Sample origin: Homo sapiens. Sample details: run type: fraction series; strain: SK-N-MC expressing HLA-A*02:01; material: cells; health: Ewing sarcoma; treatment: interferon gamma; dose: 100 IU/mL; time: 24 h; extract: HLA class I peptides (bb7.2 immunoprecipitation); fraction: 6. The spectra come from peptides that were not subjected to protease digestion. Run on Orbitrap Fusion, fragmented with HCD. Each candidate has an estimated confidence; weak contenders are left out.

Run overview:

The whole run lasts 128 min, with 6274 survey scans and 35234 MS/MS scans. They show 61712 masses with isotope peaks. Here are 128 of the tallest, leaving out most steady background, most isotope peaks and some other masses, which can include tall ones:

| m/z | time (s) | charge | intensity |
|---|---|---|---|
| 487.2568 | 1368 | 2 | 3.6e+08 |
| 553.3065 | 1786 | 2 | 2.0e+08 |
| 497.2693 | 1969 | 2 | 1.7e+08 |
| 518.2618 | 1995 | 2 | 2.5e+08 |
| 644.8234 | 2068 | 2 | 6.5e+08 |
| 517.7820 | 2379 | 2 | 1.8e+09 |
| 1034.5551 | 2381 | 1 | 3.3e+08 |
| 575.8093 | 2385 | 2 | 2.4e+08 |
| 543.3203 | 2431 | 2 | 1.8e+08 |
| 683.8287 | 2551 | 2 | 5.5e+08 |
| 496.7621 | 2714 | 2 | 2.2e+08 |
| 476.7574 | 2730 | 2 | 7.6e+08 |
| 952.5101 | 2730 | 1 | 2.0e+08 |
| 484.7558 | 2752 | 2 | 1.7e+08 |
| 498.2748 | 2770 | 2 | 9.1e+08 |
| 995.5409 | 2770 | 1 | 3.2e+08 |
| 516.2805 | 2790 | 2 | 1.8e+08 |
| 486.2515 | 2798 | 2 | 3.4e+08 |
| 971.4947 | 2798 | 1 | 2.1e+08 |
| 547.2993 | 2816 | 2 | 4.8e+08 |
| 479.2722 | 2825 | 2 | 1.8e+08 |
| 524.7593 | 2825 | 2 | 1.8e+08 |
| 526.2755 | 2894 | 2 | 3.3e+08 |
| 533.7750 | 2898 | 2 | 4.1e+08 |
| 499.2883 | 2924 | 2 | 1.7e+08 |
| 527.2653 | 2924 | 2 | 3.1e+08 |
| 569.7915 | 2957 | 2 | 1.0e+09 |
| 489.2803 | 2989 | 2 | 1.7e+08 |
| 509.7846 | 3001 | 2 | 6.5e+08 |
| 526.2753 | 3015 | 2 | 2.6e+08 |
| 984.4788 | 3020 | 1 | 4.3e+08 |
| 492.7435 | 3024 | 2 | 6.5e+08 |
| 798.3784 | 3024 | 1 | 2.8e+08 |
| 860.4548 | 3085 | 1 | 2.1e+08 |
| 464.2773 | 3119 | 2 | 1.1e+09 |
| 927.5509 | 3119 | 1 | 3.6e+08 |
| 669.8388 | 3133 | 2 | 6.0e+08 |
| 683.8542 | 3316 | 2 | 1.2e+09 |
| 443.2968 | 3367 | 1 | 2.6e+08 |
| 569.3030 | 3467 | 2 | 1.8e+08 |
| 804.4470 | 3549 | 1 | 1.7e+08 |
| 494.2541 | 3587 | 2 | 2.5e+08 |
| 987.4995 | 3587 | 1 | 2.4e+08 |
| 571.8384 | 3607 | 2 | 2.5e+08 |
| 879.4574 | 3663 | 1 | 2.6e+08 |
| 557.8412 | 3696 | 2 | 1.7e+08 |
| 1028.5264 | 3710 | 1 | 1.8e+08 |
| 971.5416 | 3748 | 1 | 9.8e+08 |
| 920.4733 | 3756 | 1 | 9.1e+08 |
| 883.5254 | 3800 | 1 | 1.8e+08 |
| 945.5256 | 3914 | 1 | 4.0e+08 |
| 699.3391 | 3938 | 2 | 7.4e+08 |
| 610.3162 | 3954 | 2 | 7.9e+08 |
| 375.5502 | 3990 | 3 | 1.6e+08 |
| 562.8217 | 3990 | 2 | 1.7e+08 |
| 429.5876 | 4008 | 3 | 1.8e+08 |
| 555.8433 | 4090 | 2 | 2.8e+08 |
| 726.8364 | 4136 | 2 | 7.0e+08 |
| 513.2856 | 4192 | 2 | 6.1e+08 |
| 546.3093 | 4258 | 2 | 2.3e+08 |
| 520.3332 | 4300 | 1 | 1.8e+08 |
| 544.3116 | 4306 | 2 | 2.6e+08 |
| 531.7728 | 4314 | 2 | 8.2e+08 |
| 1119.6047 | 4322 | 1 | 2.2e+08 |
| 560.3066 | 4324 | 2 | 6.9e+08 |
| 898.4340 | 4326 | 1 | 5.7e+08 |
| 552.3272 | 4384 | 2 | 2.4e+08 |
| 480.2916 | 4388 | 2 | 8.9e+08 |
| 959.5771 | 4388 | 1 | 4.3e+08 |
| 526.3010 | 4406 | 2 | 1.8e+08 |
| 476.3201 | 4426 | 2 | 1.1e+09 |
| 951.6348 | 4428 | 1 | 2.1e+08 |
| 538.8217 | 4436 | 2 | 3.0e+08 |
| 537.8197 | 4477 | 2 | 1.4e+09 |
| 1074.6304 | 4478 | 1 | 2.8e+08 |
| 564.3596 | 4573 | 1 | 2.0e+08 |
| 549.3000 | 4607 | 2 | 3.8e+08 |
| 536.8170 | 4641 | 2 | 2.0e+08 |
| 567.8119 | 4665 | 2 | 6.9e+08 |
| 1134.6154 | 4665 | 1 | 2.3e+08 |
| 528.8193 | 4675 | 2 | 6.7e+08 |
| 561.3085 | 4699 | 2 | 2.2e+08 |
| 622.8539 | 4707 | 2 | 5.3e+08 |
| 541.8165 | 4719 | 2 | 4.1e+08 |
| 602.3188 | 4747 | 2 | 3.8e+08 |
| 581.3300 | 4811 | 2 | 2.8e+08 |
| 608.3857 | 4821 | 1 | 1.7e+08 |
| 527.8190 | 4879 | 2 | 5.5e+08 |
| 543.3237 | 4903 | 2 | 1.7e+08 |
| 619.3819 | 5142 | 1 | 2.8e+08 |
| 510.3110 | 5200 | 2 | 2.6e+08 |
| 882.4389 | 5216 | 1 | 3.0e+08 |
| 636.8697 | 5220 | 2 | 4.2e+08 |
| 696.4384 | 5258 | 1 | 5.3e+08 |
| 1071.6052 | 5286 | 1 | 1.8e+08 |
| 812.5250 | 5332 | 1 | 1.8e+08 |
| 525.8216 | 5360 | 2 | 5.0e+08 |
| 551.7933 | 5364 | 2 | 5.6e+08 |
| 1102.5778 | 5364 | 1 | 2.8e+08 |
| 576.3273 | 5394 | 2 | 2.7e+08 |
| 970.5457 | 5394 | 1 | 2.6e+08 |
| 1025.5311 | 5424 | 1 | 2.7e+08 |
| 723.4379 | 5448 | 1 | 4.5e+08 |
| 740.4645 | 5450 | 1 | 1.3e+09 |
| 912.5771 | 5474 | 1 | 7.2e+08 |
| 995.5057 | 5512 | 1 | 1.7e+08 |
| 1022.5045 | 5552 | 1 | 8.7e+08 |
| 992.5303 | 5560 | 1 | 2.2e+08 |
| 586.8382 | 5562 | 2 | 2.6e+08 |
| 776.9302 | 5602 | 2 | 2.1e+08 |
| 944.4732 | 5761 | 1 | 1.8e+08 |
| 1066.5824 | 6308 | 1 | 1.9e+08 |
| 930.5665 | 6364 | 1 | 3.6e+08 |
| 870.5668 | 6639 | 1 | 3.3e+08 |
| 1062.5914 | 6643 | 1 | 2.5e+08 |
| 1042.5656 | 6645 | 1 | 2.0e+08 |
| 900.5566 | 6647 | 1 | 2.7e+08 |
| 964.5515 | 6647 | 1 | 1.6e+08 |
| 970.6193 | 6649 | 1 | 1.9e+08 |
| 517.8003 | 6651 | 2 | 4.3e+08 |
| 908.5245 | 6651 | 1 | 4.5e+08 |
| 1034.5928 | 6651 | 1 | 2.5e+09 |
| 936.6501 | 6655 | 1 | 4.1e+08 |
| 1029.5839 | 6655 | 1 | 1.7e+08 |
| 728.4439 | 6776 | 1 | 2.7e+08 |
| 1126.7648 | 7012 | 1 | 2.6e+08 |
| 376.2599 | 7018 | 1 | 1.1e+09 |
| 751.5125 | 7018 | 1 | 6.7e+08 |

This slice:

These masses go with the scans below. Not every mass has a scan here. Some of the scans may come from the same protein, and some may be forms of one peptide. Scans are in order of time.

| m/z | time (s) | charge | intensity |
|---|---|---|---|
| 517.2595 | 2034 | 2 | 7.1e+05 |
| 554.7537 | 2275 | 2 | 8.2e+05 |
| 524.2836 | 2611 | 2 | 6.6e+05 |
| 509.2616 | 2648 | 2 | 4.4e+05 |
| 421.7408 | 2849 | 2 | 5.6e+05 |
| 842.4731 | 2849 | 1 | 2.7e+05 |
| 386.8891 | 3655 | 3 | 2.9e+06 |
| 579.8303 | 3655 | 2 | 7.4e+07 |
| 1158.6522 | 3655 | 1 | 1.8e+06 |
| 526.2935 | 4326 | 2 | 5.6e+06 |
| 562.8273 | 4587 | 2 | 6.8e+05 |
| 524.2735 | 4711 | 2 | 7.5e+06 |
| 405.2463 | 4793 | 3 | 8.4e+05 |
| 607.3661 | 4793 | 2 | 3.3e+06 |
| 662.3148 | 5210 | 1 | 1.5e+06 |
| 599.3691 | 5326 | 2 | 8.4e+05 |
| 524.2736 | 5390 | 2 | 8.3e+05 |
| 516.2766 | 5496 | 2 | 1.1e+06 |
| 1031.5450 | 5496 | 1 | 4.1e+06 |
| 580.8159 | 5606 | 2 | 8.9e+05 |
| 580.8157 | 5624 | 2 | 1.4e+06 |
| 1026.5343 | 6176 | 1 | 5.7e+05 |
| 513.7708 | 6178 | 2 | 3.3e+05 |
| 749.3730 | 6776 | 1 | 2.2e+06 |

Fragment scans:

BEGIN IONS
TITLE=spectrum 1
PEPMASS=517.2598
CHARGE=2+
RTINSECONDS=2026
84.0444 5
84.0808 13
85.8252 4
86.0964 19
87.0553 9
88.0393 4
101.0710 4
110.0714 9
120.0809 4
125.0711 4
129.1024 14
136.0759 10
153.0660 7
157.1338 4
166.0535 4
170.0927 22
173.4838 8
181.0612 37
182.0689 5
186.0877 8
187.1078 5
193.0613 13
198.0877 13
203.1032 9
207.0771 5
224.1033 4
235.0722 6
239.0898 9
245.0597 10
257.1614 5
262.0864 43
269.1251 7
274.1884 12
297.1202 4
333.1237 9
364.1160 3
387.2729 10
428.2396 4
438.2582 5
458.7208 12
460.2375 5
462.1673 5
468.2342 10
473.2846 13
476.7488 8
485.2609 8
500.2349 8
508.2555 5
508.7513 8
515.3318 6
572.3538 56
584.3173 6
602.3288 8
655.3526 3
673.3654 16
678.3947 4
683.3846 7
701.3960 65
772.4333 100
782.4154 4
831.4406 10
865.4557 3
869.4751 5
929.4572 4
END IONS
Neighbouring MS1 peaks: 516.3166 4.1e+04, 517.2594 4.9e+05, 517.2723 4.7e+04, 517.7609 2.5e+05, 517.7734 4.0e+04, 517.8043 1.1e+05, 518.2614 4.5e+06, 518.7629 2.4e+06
What it could be:
1. NM[Oxidation]AEGQLRV [99%]
Matched peaks: y2 (274.1884); y3 (387.2729); y4 (515.3318); y5 (572.3538); y6 (701.3960); y7 (772.4333); y8²⁺ (460.2375); b2 (262.0864); b3 (333.1237); b4 (462.1673); b8²⁺ (458.7208); y2-NH3 (257.1614); y6-H2O (683.3846); y8-CH4SO²⁺ (428.2396); b2-CH4SO (198.0877); b2-NH3 (245.0597); b3-CH4SO (269.1251); a1 (87.0553); precursor-CH4SO²⁺ (485.2609); precursor-H2O²⁺ (508.2555); precursor-NH3²⁺ (508.7513); int. GQ (186.0877); immonium E-H2O (84.0444); immonium L/I (86.0964); immonium Q (101.0710)

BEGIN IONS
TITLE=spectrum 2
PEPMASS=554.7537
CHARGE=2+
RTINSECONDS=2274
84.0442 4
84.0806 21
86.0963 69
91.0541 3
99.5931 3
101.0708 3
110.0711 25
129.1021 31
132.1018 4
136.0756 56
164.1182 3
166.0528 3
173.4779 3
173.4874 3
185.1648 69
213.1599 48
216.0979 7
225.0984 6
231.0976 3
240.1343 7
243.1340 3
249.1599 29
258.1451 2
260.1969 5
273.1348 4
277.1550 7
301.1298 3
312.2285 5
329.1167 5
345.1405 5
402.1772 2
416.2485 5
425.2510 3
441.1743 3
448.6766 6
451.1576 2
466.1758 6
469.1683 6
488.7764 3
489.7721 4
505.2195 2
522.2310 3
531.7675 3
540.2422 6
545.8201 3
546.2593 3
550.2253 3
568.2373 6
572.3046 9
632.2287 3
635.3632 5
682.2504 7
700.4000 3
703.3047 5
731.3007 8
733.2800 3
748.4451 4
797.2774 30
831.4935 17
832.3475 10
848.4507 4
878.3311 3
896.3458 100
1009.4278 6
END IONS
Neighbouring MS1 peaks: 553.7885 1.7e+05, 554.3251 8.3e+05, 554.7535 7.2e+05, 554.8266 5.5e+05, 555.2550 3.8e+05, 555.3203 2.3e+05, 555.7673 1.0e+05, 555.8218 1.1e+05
What it could be:
1. VIVDESHYM[Oxidation] [99%]
Matched peaks: y1 (166.0528); y2 (329.1167); y3 (466.1758); y5 (682.2504); y6 (797.2774); y7 (896.3458); y7²⁺ (448.6766); y8 (1009.4278); y8²⁺ (505.2195); b2 (213.1599); b3 (312.2285); y3-CH4SO (402.1772); y6-CH4SO (733.2800); y7-CH4SO (832.3475); y7-H2O (878.3311); a2 (185.1648); int. SH (225.0984); int. HY-CO (273.1348); int. HY (301.1298); int. DESH (469.1683); immonium E-H2O (84.0442); immonium L/I (86.0963); immonium H (110.0711); immonium Y (136.0756)

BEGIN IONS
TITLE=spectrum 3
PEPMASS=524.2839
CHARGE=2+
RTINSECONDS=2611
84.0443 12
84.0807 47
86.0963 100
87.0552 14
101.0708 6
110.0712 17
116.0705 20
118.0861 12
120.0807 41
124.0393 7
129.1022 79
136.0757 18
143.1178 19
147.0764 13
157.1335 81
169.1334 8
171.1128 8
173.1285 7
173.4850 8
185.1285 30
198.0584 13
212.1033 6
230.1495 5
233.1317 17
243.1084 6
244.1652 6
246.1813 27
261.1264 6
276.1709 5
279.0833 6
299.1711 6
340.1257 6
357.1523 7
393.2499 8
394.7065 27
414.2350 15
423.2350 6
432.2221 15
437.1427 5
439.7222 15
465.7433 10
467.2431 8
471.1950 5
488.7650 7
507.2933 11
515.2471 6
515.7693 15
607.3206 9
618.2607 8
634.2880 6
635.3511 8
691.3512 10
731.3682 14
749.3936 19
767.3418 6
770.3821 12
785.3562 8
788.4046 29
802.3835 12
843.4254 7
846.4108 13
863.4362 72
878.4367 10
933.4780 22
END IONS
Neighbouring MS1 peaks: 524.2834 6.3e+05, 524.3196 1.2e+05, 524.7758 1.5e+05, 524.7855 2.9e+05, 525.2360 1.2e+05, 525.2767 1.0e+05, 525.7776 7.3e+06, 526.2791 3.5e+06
What it could be:
1. ALNNQNFKV [99%]
Matched peaks: y1 (118.0861); y2 (246.1813); y3 (393.2499); y4 (507.2933); y5 (635.3511); y6 (749.3936); y7 (863.4362); y7²⁺ (432.2221); y8²⁺ (488.7650); b2 (185.1285); b3 (299.1711); b7 (802.3835); b8²⁺ (465.7433); y7-NH3 (846.4108); b7-NH3 (785.3562); a2 (157.1335); precursor-NH3²⁺ (515.7693); int. NQ (243.1084); int. FK (276.1709); int. NNQ (357.1523); int. NNQN (471.1950); immonium Q-NH3 (84.0443); immonium K-NH3 (84.0807); immonium L/I (86.0963); immonium N (87.0552); immonium Q (101.0708); immonium F (120.0807)

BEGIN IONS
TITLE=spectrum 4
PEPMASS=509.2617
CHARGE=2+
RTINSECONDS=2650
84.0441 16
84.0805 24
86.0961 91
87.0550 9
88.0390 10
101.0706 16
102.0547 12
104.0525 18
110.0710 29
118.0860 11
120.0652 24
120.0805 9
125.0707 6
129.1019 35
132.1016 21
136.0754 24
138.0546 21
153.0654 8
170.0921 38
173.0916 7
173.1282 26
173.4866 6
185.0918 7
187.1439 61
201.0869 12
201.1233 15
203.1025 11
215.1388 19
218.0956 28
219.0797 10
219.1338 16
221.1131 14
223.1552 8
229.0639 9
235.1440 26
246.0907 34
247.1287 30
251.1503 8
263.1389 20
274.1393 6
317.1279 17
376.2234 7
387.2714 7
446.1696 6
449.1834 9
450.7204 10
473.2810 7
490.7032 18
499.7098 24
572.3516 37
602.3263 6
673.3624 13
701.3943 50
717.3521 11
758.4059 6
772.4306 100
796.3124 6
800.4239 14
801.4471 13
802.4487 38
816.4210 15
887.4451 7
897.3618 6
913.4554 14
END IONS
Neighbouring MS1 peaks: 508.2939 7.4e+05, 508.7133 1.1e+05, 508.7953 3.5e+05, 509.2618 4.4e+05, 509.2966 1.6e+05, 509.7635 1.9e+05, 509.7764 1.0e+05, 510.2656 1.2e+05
Relative to scan 1, the neutral mass is about 16.00 Da lighter. Shared peaks include that scan's y3, y5, y6 and y7. Shifted by that mass, divided by the ion's charge: scan 1's b2 to 246.0907, b3 to 317.1279, b4 to 446.1696, b8²⁺ to 450.7204.
What it could be:
1. NMAEGQLRV [99%]
Matched peaks: y1 (118.0860); y3 (387.2714); y5 (572.3516); y6 (701.3943); y7 (772.4306); b2 (246.0907); b3 (317.1279); b4 (446.1696); b8²⁺ (450.7204); b2-NH3 (229.0639); a1 (87.0550); a2 (218.0956); immonium E-H2O (84.0441); immonium L/I (86.0961); immonium Q (101.0706); immonium E (102.0547); immonium M (104.0525)

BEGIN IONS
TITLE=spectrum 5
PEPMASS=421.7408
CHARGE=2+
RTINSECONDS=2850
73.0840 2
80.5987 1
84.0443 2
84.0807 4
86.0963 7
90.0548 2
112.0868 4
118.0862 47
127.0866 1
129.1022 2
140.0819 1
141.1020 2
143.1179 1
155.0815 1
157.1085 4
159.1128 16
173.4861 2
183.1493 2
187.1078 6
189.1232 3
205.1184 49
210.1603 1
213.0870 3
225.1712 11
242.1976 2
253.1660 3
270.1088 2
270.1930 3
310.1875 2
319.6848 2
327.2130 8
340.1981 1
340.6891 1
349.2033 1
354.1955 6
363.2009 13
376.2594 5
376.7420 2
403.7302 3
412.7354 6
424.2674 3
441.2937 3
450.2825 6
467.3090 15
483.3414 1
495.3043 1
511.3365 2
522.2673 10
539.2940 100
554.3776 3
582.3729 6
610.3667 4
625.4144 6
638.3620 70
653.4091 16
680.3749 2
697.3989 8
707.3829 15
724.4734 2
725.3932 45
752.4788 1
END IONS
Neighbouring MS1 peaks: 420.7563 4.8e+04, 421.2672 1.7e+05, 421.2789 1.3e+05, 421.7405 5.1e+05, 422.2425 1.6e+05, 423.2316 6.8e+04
What it could be:
1. RLGPDVSV [99%]
Matched peaks: y1 (118.0862); y2 (205.1184); b2 (270.1930); b3 (327.2130); b4 (424.2674); b5 (539.2940); b6 (638.3620); b6²⁺ (319.6848); b7 (725.3932); b7²⁺ (363.2009); y2-H2O (187.1078); b2-NH3 (253.1660); b3-NH3 (310.1875); b5-NH3 (522.2673); b7-H2O (707.3829); b7-H2O²⁺ (354.1955); a2 (242.1976); a6 (610.3667); a7 (697.3989); precursor-H2O²⁺ (412.7354); int. GP-CO (127.0866); int. GP (155.0815); int. PD (213.0870); int. GPD (270.1088); immonium L/I (86.0963); immonium R-NH3 (112.0868)

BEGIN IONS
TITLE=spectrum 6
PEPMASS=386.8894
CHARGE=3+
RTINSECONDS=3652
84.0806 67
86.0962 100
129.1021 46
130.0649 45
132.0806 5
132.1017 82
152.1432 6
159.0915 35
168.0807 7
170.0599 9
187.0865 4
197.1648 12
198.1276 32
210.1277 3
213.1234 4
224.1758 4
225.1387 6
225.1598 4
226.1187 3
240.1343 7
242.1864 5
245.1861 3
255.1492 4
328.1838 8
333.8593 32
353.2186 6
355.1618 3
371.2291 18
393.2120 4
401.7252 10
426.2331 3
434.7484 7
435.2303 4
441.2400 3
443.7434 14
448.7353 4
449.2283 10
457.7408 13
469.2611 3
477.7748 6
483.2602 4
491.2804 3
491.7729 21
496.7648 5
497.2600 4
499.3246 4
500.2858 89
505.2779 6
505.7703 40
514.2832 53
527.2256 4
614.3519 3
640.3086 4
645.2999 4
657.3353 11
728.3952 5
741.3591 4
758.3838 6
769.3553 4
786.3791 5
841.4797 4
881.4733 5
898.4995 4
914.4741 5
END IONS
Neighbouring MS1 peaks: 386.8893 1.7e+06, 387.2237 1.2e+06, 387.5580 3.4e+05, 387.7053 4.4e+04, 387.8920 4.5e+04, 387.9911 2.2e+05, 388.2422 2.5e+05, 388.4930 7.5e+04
What it could be:
1. KLEKDNWLL [99%]
Matched peaks: y1 (132.1017); y2 (245.1861); b2 (242.1864); b3 (371.2291); b4 (499.3246); b5 (614.3519); b6 (728.3952); b7 (914.4741); b7²⁺ (457.7408); b8²⁺ (514.2832); b2-H2O (224.1758); b2-NH3 (225.1598); b3-H2O (353.2186); b7-H2O²⁺ (448.7353); b7-NH3²⁺ (449.2283); b8-H2O²⁺ (505.2779); b8-NH3²⁺ (505.7703); immonium K-NH3 (84.0806); immonium L/I (86.0962); immonium W (159.0915)

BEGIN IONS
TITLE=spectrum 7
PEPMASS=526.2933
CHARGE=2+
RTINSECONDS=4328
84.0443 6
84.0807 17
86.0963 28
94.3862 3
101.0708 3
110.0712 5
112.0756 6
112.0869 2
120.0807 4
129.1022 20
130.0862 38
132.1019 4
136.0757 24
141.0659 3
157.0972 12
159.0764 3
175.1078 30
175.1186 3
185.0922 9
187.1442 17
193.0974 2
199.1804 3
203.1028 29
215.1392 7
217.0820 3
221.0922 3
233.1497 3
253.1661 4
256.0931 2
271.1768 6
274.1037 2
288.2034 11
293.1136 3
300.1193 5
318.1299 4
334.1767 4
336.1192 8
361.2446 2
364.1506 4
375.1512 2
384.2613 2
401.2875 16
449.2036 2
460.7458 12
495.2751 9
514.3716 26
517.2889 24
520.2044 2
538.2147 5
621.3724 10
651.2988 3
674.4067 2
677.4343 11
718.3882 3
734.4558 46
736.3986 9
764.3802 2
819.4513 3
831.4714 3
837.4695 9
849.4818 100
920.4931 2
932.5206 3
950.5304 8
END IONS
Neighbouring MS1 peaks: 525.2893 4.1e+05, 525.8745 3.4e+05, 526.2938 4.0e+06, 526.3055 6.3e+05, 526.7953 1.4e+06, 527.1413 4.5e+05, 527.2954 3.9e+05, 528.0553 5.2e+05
What it could be:
1. TTDGYLLRL [99%]
Matched peaks: y1 (132.1019); y2 (288.2034); y3 (401.2875); y4 (514.3716); y5 (677.4343); y6 (734.4558); y7 (849.4818); y8 (950.5304); b2 (203.1028); b3 (318.1299); b4 (375.1512); b5 (538.2147); b6 (651.2988); b7 (764.3802); b8²⁺ (460.7458); y2-NH3 (271.1768); y3-NH3 (384.2613); y7-H2O (831.4714); y8-H2O (932.5206); b2-H2O (185.0922); b3-H2O (300.1193); b5-H2O (520.2044); a2 (175.1078); precursor-H2O²⁺ (517.2889); int. GY-CO (193.0974); int. TD (217.0820); int. GY (221.0922); int. TDG-H2O (256.0931); int. TDG (274.1037); int. GYL (334.1767); int. DGY (336.1192); int. DGYL (449.2036); immonium L/I (86.0963); immonium R-NH3 (112.0869); immonium Y (136.0757)

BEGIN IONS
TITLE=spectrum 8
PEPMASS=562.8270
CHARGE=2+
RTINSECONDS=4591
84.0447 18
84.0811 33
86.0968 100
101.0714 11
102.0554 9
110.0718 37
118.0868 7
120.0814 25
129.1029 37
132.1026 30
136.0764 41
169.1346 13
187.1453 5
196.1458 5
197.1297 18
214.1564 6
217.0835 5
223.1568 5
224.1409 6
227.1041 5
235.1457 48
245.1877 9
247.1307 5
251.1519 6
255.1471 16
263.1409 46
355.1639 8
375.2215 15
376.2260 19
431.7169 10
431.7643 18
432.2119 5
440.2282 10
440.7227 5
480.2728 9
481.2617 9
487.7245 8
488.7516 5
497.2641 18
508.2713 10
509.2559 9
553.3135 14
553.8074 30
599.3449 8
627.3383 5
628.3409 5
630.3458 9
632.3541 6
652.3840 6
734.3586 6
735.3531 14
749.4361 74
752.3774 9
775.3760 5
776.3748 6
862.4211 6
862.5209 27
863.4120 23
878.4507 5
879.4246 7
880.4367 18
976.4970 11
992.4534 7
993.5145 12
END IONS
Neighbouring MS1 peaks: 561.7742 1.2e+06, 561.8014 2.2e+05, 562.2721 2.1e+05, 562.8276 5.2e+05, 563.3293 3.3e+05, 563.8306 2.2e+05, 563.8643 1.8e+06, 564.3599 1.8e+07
What it could be:
1. YVLPVLGQHV [99%]
Matched peaks: y1 (118.0868); y2 (255.1471); y4 (440.2282); y5 (553.3135); y6 (652.3840); y7 (749.4361); y7²⁺ (375.2215); y8 (862.5209); y8²⁺ (431.7643); b2 (263.1409); b3 (376.2260); a2 (235.1457); int. PV-CO (169.1346); int. PV (197.1297); int. PVLGQH (632.3541); immonium Q-NH3 (84.0447); immonium L/I (86.0968); immonium Q (101.0714); immonium H (110.0718); immonium Y (136.0764)

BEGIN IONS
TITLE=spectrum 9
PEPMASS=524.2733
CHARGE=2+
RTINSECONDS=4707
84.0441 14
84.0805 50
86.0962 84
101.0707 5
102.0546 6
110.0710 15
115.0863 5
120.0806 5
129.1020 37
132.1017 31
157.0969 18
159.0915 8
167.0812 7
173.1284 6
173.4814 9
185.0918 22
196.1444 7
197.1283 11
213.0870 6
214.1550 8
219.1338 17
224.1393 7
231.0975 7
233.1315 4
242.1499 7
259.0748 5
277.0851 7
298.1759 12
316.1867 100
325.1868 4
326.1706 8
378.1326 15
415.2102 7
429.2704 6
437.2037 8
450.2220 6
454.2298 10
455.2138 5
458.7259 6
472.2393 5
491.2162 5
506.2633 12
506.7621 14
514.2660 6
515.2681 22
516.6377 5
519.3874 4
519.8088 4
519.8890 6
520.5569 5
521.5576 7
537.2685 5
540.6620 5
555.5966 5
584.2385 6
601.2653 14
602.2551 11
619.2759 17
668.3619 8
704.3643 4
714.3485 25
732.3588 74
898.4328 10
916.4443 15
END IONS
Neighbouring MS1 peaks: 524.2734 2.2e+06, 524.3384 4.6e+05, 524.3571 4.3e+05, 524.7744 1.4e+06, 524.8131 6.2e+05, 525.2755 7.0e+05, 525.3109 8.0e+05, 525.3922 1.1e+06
What it could be:
1. QLTEM[Oxidation]LPSI [99%]
Matched peaks: y1 (132.1017); y2 (219.1338); y3 (316.1867); y4 (429.2704); b2 (242.1499); b4 (472.2393); b5 (619.2759); b6 (732.3588); b8 (916.4443); y3-H2O (298.1759); b2-H2O (224.1393); b3-H2O (325.1868); b3-NH3 (326.1706); b4-H2O (454.2298); b4-NH3 (455.2138); b5-H2O (601.2653); b6-CH4SO (668.3619); b6-H2O (714.3485); b8-H2O (898.4328); a1 (101.0707); a2 (214.1550); a6 (704.3643); precursor-H2O²⁺ (515.2681); int. PS-CO (157.0969); int. PS-H2O (167.0812); int. PS (185.0918); int. TE-H2O (213.0870); int. TE (231.0975); int. EM[Oxidation]-H2O (259.0748); int. EM[Oxidation] (277.0851); int. TEM[Oxidation] (378.1326); int. LTEM[Oxidation] (491.2162); immonium E-H2O (84.0441); immonium L/I (86.0962); immonium E (102.0546)

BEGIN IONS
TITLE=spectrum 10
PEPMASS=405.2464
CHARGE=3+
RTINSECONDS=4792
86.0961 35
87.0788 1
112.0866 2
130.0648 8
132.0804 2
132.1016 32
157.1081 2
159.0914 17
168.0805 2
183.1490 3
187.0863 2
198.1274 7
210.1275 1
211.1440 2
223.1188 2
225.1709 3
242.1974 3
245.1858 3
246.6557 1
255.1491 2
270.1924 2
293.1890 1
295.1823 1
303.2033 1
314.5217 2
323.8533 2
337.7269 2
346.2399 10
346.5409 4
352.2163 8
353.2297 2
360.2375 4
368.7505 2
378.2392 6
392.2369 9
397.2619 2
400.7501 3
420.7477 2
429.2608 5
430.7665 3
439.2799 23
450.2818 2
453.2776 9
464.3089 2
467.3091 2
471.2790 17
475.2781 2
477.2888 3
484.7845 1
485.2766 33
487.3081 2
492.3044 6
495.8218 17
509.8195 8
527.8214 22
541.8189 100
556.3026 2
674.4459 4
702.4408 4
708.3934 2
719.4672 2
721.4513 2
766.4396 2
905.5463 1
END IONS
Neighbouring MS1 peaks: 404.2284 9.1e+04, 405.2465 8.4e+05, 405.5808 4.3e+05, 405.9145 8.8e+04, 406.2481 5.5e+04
What it could be:
1. RLM[Oxidation]RPLWLL [99%]
Matched peaks: y1 (132.1016); y2 (245.1858); b2 (270.1924); b6²⁺ (392.2369); b7²⁺ (485.2766); b8²⁺ (541.8189); b3-CH4SO (353.2297); b4-NH3 (556.3026); b6-CH4SO (719.4672); b6-NH3 (766.4396); b7-CH4SO (905.5463); a2 (242.1974); int. PL-CO (183.1490); int. PL (211.1440); immonium L/I (86.0961); immonium R-NH3 (112.0866); immonium W (159.0914)

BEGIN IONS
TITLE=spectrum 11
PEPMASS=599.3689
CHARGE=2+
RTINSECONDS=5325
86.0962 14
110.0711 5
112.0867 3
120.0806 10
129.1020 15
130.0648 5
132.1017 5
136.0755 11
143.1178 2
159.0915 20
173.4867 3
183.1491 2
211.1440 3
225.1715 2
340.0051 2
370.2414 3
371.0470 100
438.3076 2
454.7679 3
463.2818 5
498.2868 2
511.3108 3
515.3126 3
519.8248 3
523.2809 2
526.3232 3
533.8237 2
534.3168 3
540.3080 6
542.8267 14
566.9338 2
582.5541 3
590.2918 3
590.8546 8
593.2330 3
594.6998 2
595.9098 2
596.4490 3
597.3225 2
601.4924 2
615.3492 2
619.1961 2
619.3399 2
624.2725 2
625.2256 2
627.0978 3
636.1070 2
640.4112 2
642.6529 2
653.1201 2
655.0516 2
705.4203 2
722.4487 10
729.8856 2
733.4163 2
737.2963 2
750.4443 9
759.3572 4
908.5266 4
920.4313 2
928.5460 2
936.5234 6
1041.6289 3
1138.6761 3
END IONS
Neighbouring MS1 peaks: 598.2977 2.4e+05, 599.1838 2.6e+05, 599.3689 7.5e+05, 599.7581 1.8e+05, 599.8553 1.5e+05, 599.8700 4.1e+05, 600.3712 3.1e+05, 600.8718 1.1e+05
What it could be: unknown

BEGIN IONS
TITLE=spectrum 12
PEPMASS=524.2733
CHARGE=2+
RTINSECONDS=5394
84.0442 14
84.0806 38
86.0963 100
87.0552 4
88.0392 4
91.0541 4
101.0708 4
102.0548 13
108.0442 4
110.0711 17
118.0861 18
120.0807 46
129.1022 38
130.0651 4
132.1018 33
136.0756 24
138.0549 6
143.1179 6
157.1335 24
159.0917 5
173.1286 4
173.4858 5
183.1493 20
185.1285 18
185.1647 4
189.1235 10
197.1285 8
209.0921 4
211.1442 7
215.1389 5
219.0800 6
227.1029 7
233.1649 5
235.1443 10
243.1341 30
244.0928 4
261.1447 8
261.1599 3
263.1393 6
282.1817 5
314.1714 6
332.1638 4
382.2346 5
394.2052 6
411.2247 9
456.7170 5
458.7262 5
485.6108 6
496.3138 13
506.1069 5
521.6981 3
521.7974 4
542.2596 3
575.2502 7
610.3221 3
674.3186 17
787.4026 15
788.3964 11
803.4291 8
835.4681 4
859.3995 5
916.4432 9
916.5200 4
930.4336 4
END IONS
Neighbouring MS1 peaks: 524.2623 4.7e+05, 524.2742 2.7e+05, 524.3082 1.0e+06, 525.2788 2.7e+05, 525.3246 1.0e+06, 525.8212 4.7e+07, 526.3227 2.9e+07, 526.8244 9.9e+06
What it could be:
1. AM[Oxidation]IDQVLEL [99%]
Matched peaks: y1 (132.1018); y2 (261.1447); b2 (219.0800); b3 (332.1638); b5 (575.2502); b6 (674.3186); b7 (787.4026); b8 (916.4432); y2-H2O (243.1341); b6-CH4SO (610.3221); immonium E-H2O (84.0442); immonium L/I (86.0963); immonium D (88.0392); immonium Q (101.0708); immonium E (102.0548)

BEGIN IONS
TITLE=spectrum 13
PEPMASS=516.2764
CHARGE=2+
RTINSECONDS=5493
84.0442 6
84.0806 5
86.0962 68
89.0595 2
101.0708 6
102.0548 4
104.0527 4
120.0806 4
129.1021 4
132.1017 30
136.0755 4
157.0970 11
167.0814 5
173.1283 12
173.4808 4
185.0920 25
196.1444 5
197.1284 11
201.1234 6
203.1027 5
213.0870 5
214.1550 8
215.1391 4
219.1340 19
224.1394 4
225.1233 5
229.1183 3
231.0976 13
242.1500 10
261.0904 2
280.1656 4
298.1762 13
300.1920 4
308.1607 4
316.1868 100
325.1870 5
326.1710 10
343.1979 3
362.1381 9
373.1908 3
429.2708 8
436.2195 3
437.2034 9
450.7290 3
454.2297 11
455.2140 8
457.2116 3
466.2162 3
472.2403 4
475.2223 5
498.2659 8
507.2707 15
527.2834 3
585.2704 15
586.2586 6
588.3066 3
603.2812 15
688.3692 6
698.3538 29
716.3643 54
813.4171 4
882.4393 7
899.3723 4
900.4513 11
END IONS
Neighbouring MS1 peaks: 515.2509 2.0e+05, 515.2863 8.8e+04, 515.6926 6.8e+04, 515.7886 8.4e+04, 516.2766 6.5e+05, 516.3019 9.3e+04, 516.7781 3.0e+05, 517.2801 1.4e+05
Compared with scan 9, the neutral mass is about 15.99 Da lighter. Shared peaks include that scan's b2, b4, y1, y2, y3 and y4. Moved by the same mass: that scan's b5 to 603.2812, b6 to 716.3643, b8 to 900.4513.
What it could be:
1. QLTEMLPSI [99%]
Matched peaks: y1 (132.1017); y2 (219.1340); y3 (316.1868); y4 (429.2708); b2 (242.1500); b3 (343.1979); b4 (472.2403); b5 (603.2812); b6 (716.3643); b7 (813.4171); b8 (900.4513); y2-H2O (201.1234); y3-H2O (298.1762); b2-H2O (224.1394); b2-NH3 (225.1233); b3-H2O (325.1870); b3-NH3 (326.1710); b4-H2O (454.2297); b4-NH3 (455.2140); b5-H2O (585.2704); b5-NH3 (586.2586); b6-H2O (698.3538); b8-H2O (882.4393); a1 (101.0708); a2 (214.1550); a6 (688.3692); precursor-H2O²⁺ (507.2707); int. PS-CO (157.0970); int. PS-H2O (167.0814); int. PS (185.0920); int. LT-H2O (197.1284); int. TE-CO (203.1027); int. TE-H2O (213.0870); int. LT (215.1391); int. TE (231.0976); int. EM (261.0904); int. TEM (362.1381); int. LTEM (475.2223); immonium E-H2O (84.0442); immonium L/I (86.0962); immonium E (102.0548); immonium M (104.0527)

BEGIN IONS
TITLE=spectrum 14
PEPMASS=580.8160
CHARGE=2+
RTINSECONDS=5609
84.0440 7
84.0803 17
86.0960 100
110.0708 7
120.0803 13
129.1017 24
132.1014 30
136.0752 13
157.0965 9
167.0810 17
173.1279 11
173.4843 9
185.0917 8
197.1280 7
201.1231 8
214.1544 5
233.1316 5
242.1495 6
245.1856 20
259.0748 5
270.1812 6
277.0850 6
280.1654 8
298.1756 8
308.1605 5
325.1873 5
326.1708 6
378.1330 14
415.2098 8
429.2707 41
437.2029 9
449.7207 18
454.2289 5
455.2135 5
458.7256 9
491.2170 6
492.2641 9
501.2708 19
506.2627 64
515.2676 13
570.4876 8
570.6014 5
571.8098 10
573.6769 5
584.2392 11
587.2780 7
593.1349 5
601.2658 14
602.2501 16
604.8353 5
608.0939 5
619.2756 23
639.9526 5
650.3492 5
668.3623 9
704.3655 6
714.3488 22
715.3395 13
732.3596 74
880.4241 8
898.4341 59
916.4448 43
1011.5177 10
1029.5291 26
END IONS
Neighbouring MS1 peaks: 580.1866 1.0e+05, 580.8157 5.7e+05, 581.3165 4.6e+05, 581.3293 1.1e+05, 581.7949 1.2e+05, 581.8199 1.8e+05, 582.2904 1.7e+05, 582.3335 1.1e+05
Compared with scan 9, this peptide measures about 113.09 Da heavier. The peaks in common include that scan's b2, b5, b6, b8 and y1. Moved by the same mass: that scan's y3 to 429.2707 (y4 here).
What it could be:
1. QLTEM[Oxidation]LPSIL [99%]
Matched peaks: y1 (132.1014); y2 (245.1856); y4 (429.2707); b2 (242.1495); b5 (619.2756); b6 (732.3596); b8 (916.4448); b9 (1029.5291); b3-H2O (325.1873); b3-NH3 (326.1708); b4-H2O (454.2289); b4-NH3 (455.2135); b5-H2O (601.2658); b5-NH3 (602.2501); b6-CH4SO (668.3623); b6-H2O (714.3488); b6-NH3 (715.3395); b8-H2O (898.4341); b9-H2O (1011.5177); a2 (214.1544); a6 (704.3655); precursor-H2O²⁺ (571.8098); int. PS-CO (157.0965); int. PS-H2O (167.0810); int. SI-CO (173.1279); int. PS (185.0917); int. SI (201.1231); int. EM[Oxidation]-H2O (259.0748); int. EM[Oxidation] (277.0850); int. LPS-H2O (280.1654); int. LPS (298.1756); int. TEM[Oxidation] (378.1330); int. LTEM[Oxidation] (491.2170); immonium E-H2O (84.0440); immonium L/I (86.0960)

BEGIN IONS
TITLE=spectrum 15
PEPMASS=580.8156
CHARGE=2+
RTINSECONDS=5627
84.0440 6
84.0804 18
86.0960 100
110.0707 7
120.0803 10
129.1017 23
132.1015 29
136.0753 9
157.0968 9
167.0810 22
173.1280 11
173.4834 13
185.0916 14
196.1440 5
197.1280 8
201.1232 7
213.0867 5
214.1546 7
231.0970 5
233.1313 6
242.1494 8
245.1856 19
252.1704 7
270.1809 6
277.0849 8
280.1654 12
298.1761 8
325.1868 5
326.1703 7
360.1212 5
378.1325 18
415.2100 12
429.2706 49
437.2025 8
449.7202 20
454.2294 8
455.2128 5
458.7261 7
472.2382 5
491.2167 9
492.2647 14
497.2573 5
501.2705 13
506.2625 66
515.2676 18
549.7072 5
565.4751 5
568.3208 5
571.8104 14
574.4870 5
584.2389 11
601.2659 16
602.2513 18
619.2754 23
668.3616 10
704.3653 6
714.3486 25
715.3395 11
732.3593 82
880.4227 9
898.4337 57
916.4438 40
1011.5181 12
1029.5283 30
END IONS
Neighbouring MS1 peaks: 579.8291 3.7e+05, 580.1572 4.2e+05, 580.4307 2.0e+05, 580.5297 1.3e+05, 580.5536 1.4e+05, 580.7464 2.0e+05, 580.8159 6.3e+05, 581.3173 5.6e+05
The same precursor as scan 14 and at about the same time. Recurring here: scan 14's b2, b5, b6, b8, b9, y1, y2 and y4.
What it could be:
1. QLTEM[Oxidation]LPSIL [99%]
Matched peaks: y1 (132.1015); y2 (245.1856); y4 (429.2706); b2 (242.1494); b4 (472.2382); b5 (619.2754); b6 (732.3593); b8 (916.4438); b9 (1029.5283); b3-H2O (325.1868); b3-NH3 (326.1703); b4-H2O (454.2294); b4-NH3 (455.2128); b5-H2O (601.2659); b5-NH3 (602.2513); b6-CH4SO (668.3616); b6-H2O (714.3486); b6-NH3 (715.3395); b8-H2O (898.4337); b9-H2O (1011.5181); a2 (214.1546); a6 (704.3653); precursor-H2O²⁺ (571.8104); int. PS-CO (157.0968); int. PS-H2O (167.0810); int. SI-CO (173.1280); int. PS (185.0916); int. SI (201.1232); int. TE-H2O (213.0867); int. TE (231.0970); int. EM[Oxidation] (277.0849); int. LPS-H2O (280.1654); int. LPS (298.1761); int. TEM[Oxidation]-H2O (360.1212); int. TEM[Oxidation] (378.1325); int. LTEM[Oxidation] (491.2167); immonium E-H2O (84.0440); immonium L/I (86.0960)

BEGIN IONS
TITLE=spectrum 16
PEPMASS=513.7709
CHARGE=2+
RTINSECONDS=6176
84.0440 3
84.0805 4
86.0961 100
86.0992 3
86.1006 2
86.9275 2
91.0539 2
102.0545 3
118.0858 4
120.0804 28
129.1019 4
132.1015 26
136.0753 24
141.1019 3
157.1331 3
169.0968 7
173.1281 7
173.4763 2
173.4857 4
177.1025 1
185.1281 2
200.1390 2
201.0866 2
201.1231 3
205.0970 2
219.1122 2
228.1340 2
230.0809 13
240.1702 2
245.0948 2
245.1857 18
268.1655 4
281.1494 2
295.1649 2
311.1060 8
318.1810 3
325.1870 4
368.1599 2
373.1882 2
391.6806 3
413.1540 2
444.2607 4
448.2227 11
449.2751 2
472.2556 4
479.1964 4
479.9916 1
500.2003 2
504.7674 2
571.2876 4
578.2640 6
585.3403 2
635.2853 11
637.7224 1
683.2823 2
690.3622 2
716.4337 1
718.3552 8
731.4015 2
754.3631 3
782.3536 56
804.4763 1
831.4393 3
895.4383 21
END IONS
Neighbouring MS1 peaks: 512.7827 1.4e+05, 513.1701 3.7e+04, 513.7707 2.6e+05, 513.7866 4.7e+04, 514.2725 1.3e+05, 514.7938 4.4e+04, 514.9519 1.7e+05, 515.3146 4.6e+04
What it could be:
1. YM[Oxidation]PAVGFLL [99%]
Matched peaks: y1 (132.1015); y2 (245.1857); y4 (449.2751); y7 (716.4337); b2 (311.1060); b4 (479.1964); b5 (578.2640); b6 (635.2853); b7 (782.3536); b8 (895.4383); b6-CH4SO (571.2876); b7-CH4SO (718.3552); b8-CH4SO (831.4393); a7 (754.3631); precursor-H2O²⁺ (504.7674); int. PA-CO (141.1019); int. PA (169.0968); int. GF-CO (177.1025); int. GF (205.0970); int. AVG (228.1340); int. M[Oxidation]P (245.0948); int. PAV (268.1655); int. GFL (318.1810); int. PAVG (325.1870); int. PAVGF (472.2556); int. PAVGFL (585.3403); immonium L/I (86.0961); immonium F (120.0804); immonium Y (136.0753)

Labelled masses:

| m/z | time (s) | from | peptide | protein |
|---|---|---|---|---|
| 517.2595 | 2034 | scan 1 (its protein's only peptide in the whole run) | NM[Oxidation]AEGQLRV | GATB (rests on one peptide) |
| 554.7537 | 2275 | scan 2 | VIVDESHYM[Oxidation] | ZRANB3 |
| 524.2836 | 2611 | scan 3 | ALNNQNFKV | ZRANB3 |
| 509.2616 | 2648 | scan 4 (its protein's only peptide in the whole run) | NMAEGQLRV | GATB (rests on one peptide) |
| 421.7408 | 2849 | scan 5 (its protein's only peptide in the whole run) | RLGPDVSV | FPGT (rests on one peptide) |
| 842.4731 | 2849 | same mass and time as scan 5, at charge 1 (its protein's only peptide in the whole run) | RLGPDVSV | FPGT (rests on one peptide) |
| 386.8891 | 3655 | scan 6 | KLEKDNWLL | THOC2 |
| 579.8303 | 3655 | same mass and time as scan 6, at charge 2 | KLEKDNWLL | THOC2 |
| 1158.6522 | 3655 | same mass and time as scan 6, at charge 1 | KLEKDNWLL | THOC2 |
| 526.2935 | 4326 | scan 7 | TTDGYLLRL | RPS3A |
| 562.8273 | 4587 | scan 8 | YVLPVLGQHV | GPAA1 |
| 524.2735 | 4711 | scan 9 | QLTEM[Oxidation]LPSI | BTF3 |
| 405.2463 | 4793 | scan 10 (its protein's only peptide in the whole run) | RLM[Oxidation]RPLWLL | SLC9A6 (rests on one peptide) |
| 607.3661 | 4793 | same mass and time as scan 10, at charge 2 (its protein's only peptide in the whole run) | RLM[Oxidation]RPLWLL | SLC9A6 (rests on one peptide) |
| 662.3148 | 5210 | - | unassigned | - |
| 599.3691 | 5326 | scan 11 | unassigned | - |
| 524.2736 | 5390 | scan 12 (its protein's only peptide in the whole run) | AM[Oxidation]IDQVLEL | HEXD (rests on one peptide) |
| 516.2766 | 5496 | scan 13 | QLTEMLPSI | BTF3 |
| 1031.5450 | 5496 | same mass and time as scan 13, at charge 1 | QLTEMLPSI | BTF3 |
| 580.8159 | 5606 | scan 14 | QLTEM[Oxidation]LPSIL | BTF3 |
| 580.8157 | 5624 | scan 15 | QLTEM[Oxidation]LPSIL | BTF3 |
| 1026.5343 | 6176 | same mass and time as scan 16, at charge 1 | YM[Oxidation]PAVGFLL | GPAA1 |
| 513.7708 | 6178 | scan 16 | YM[Oxidation]PAVGFLL | GPAA1 |
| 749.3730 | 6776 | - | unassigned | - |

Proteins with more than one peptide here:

- Scans 2 and 3: 2 peptides of DNA annealing helicase and endonuclease ZRANB3 (ZRANB3, Q5FWF4). These scans cover residues 145-162 of its 1079 residues.
- Scans 8 and 16: 2 peptides of GPI-anchor transamidase component GPAA1 (GPAA1, O43292). These scans cover residues 374-382 and 442-451 of its 621 residues.
- Scans 9, 13, 14 and 15: 2 peptides of Transcription factor BTF3 (BTF3, P20290). These scans cover residues 142-151 of its 206 residues.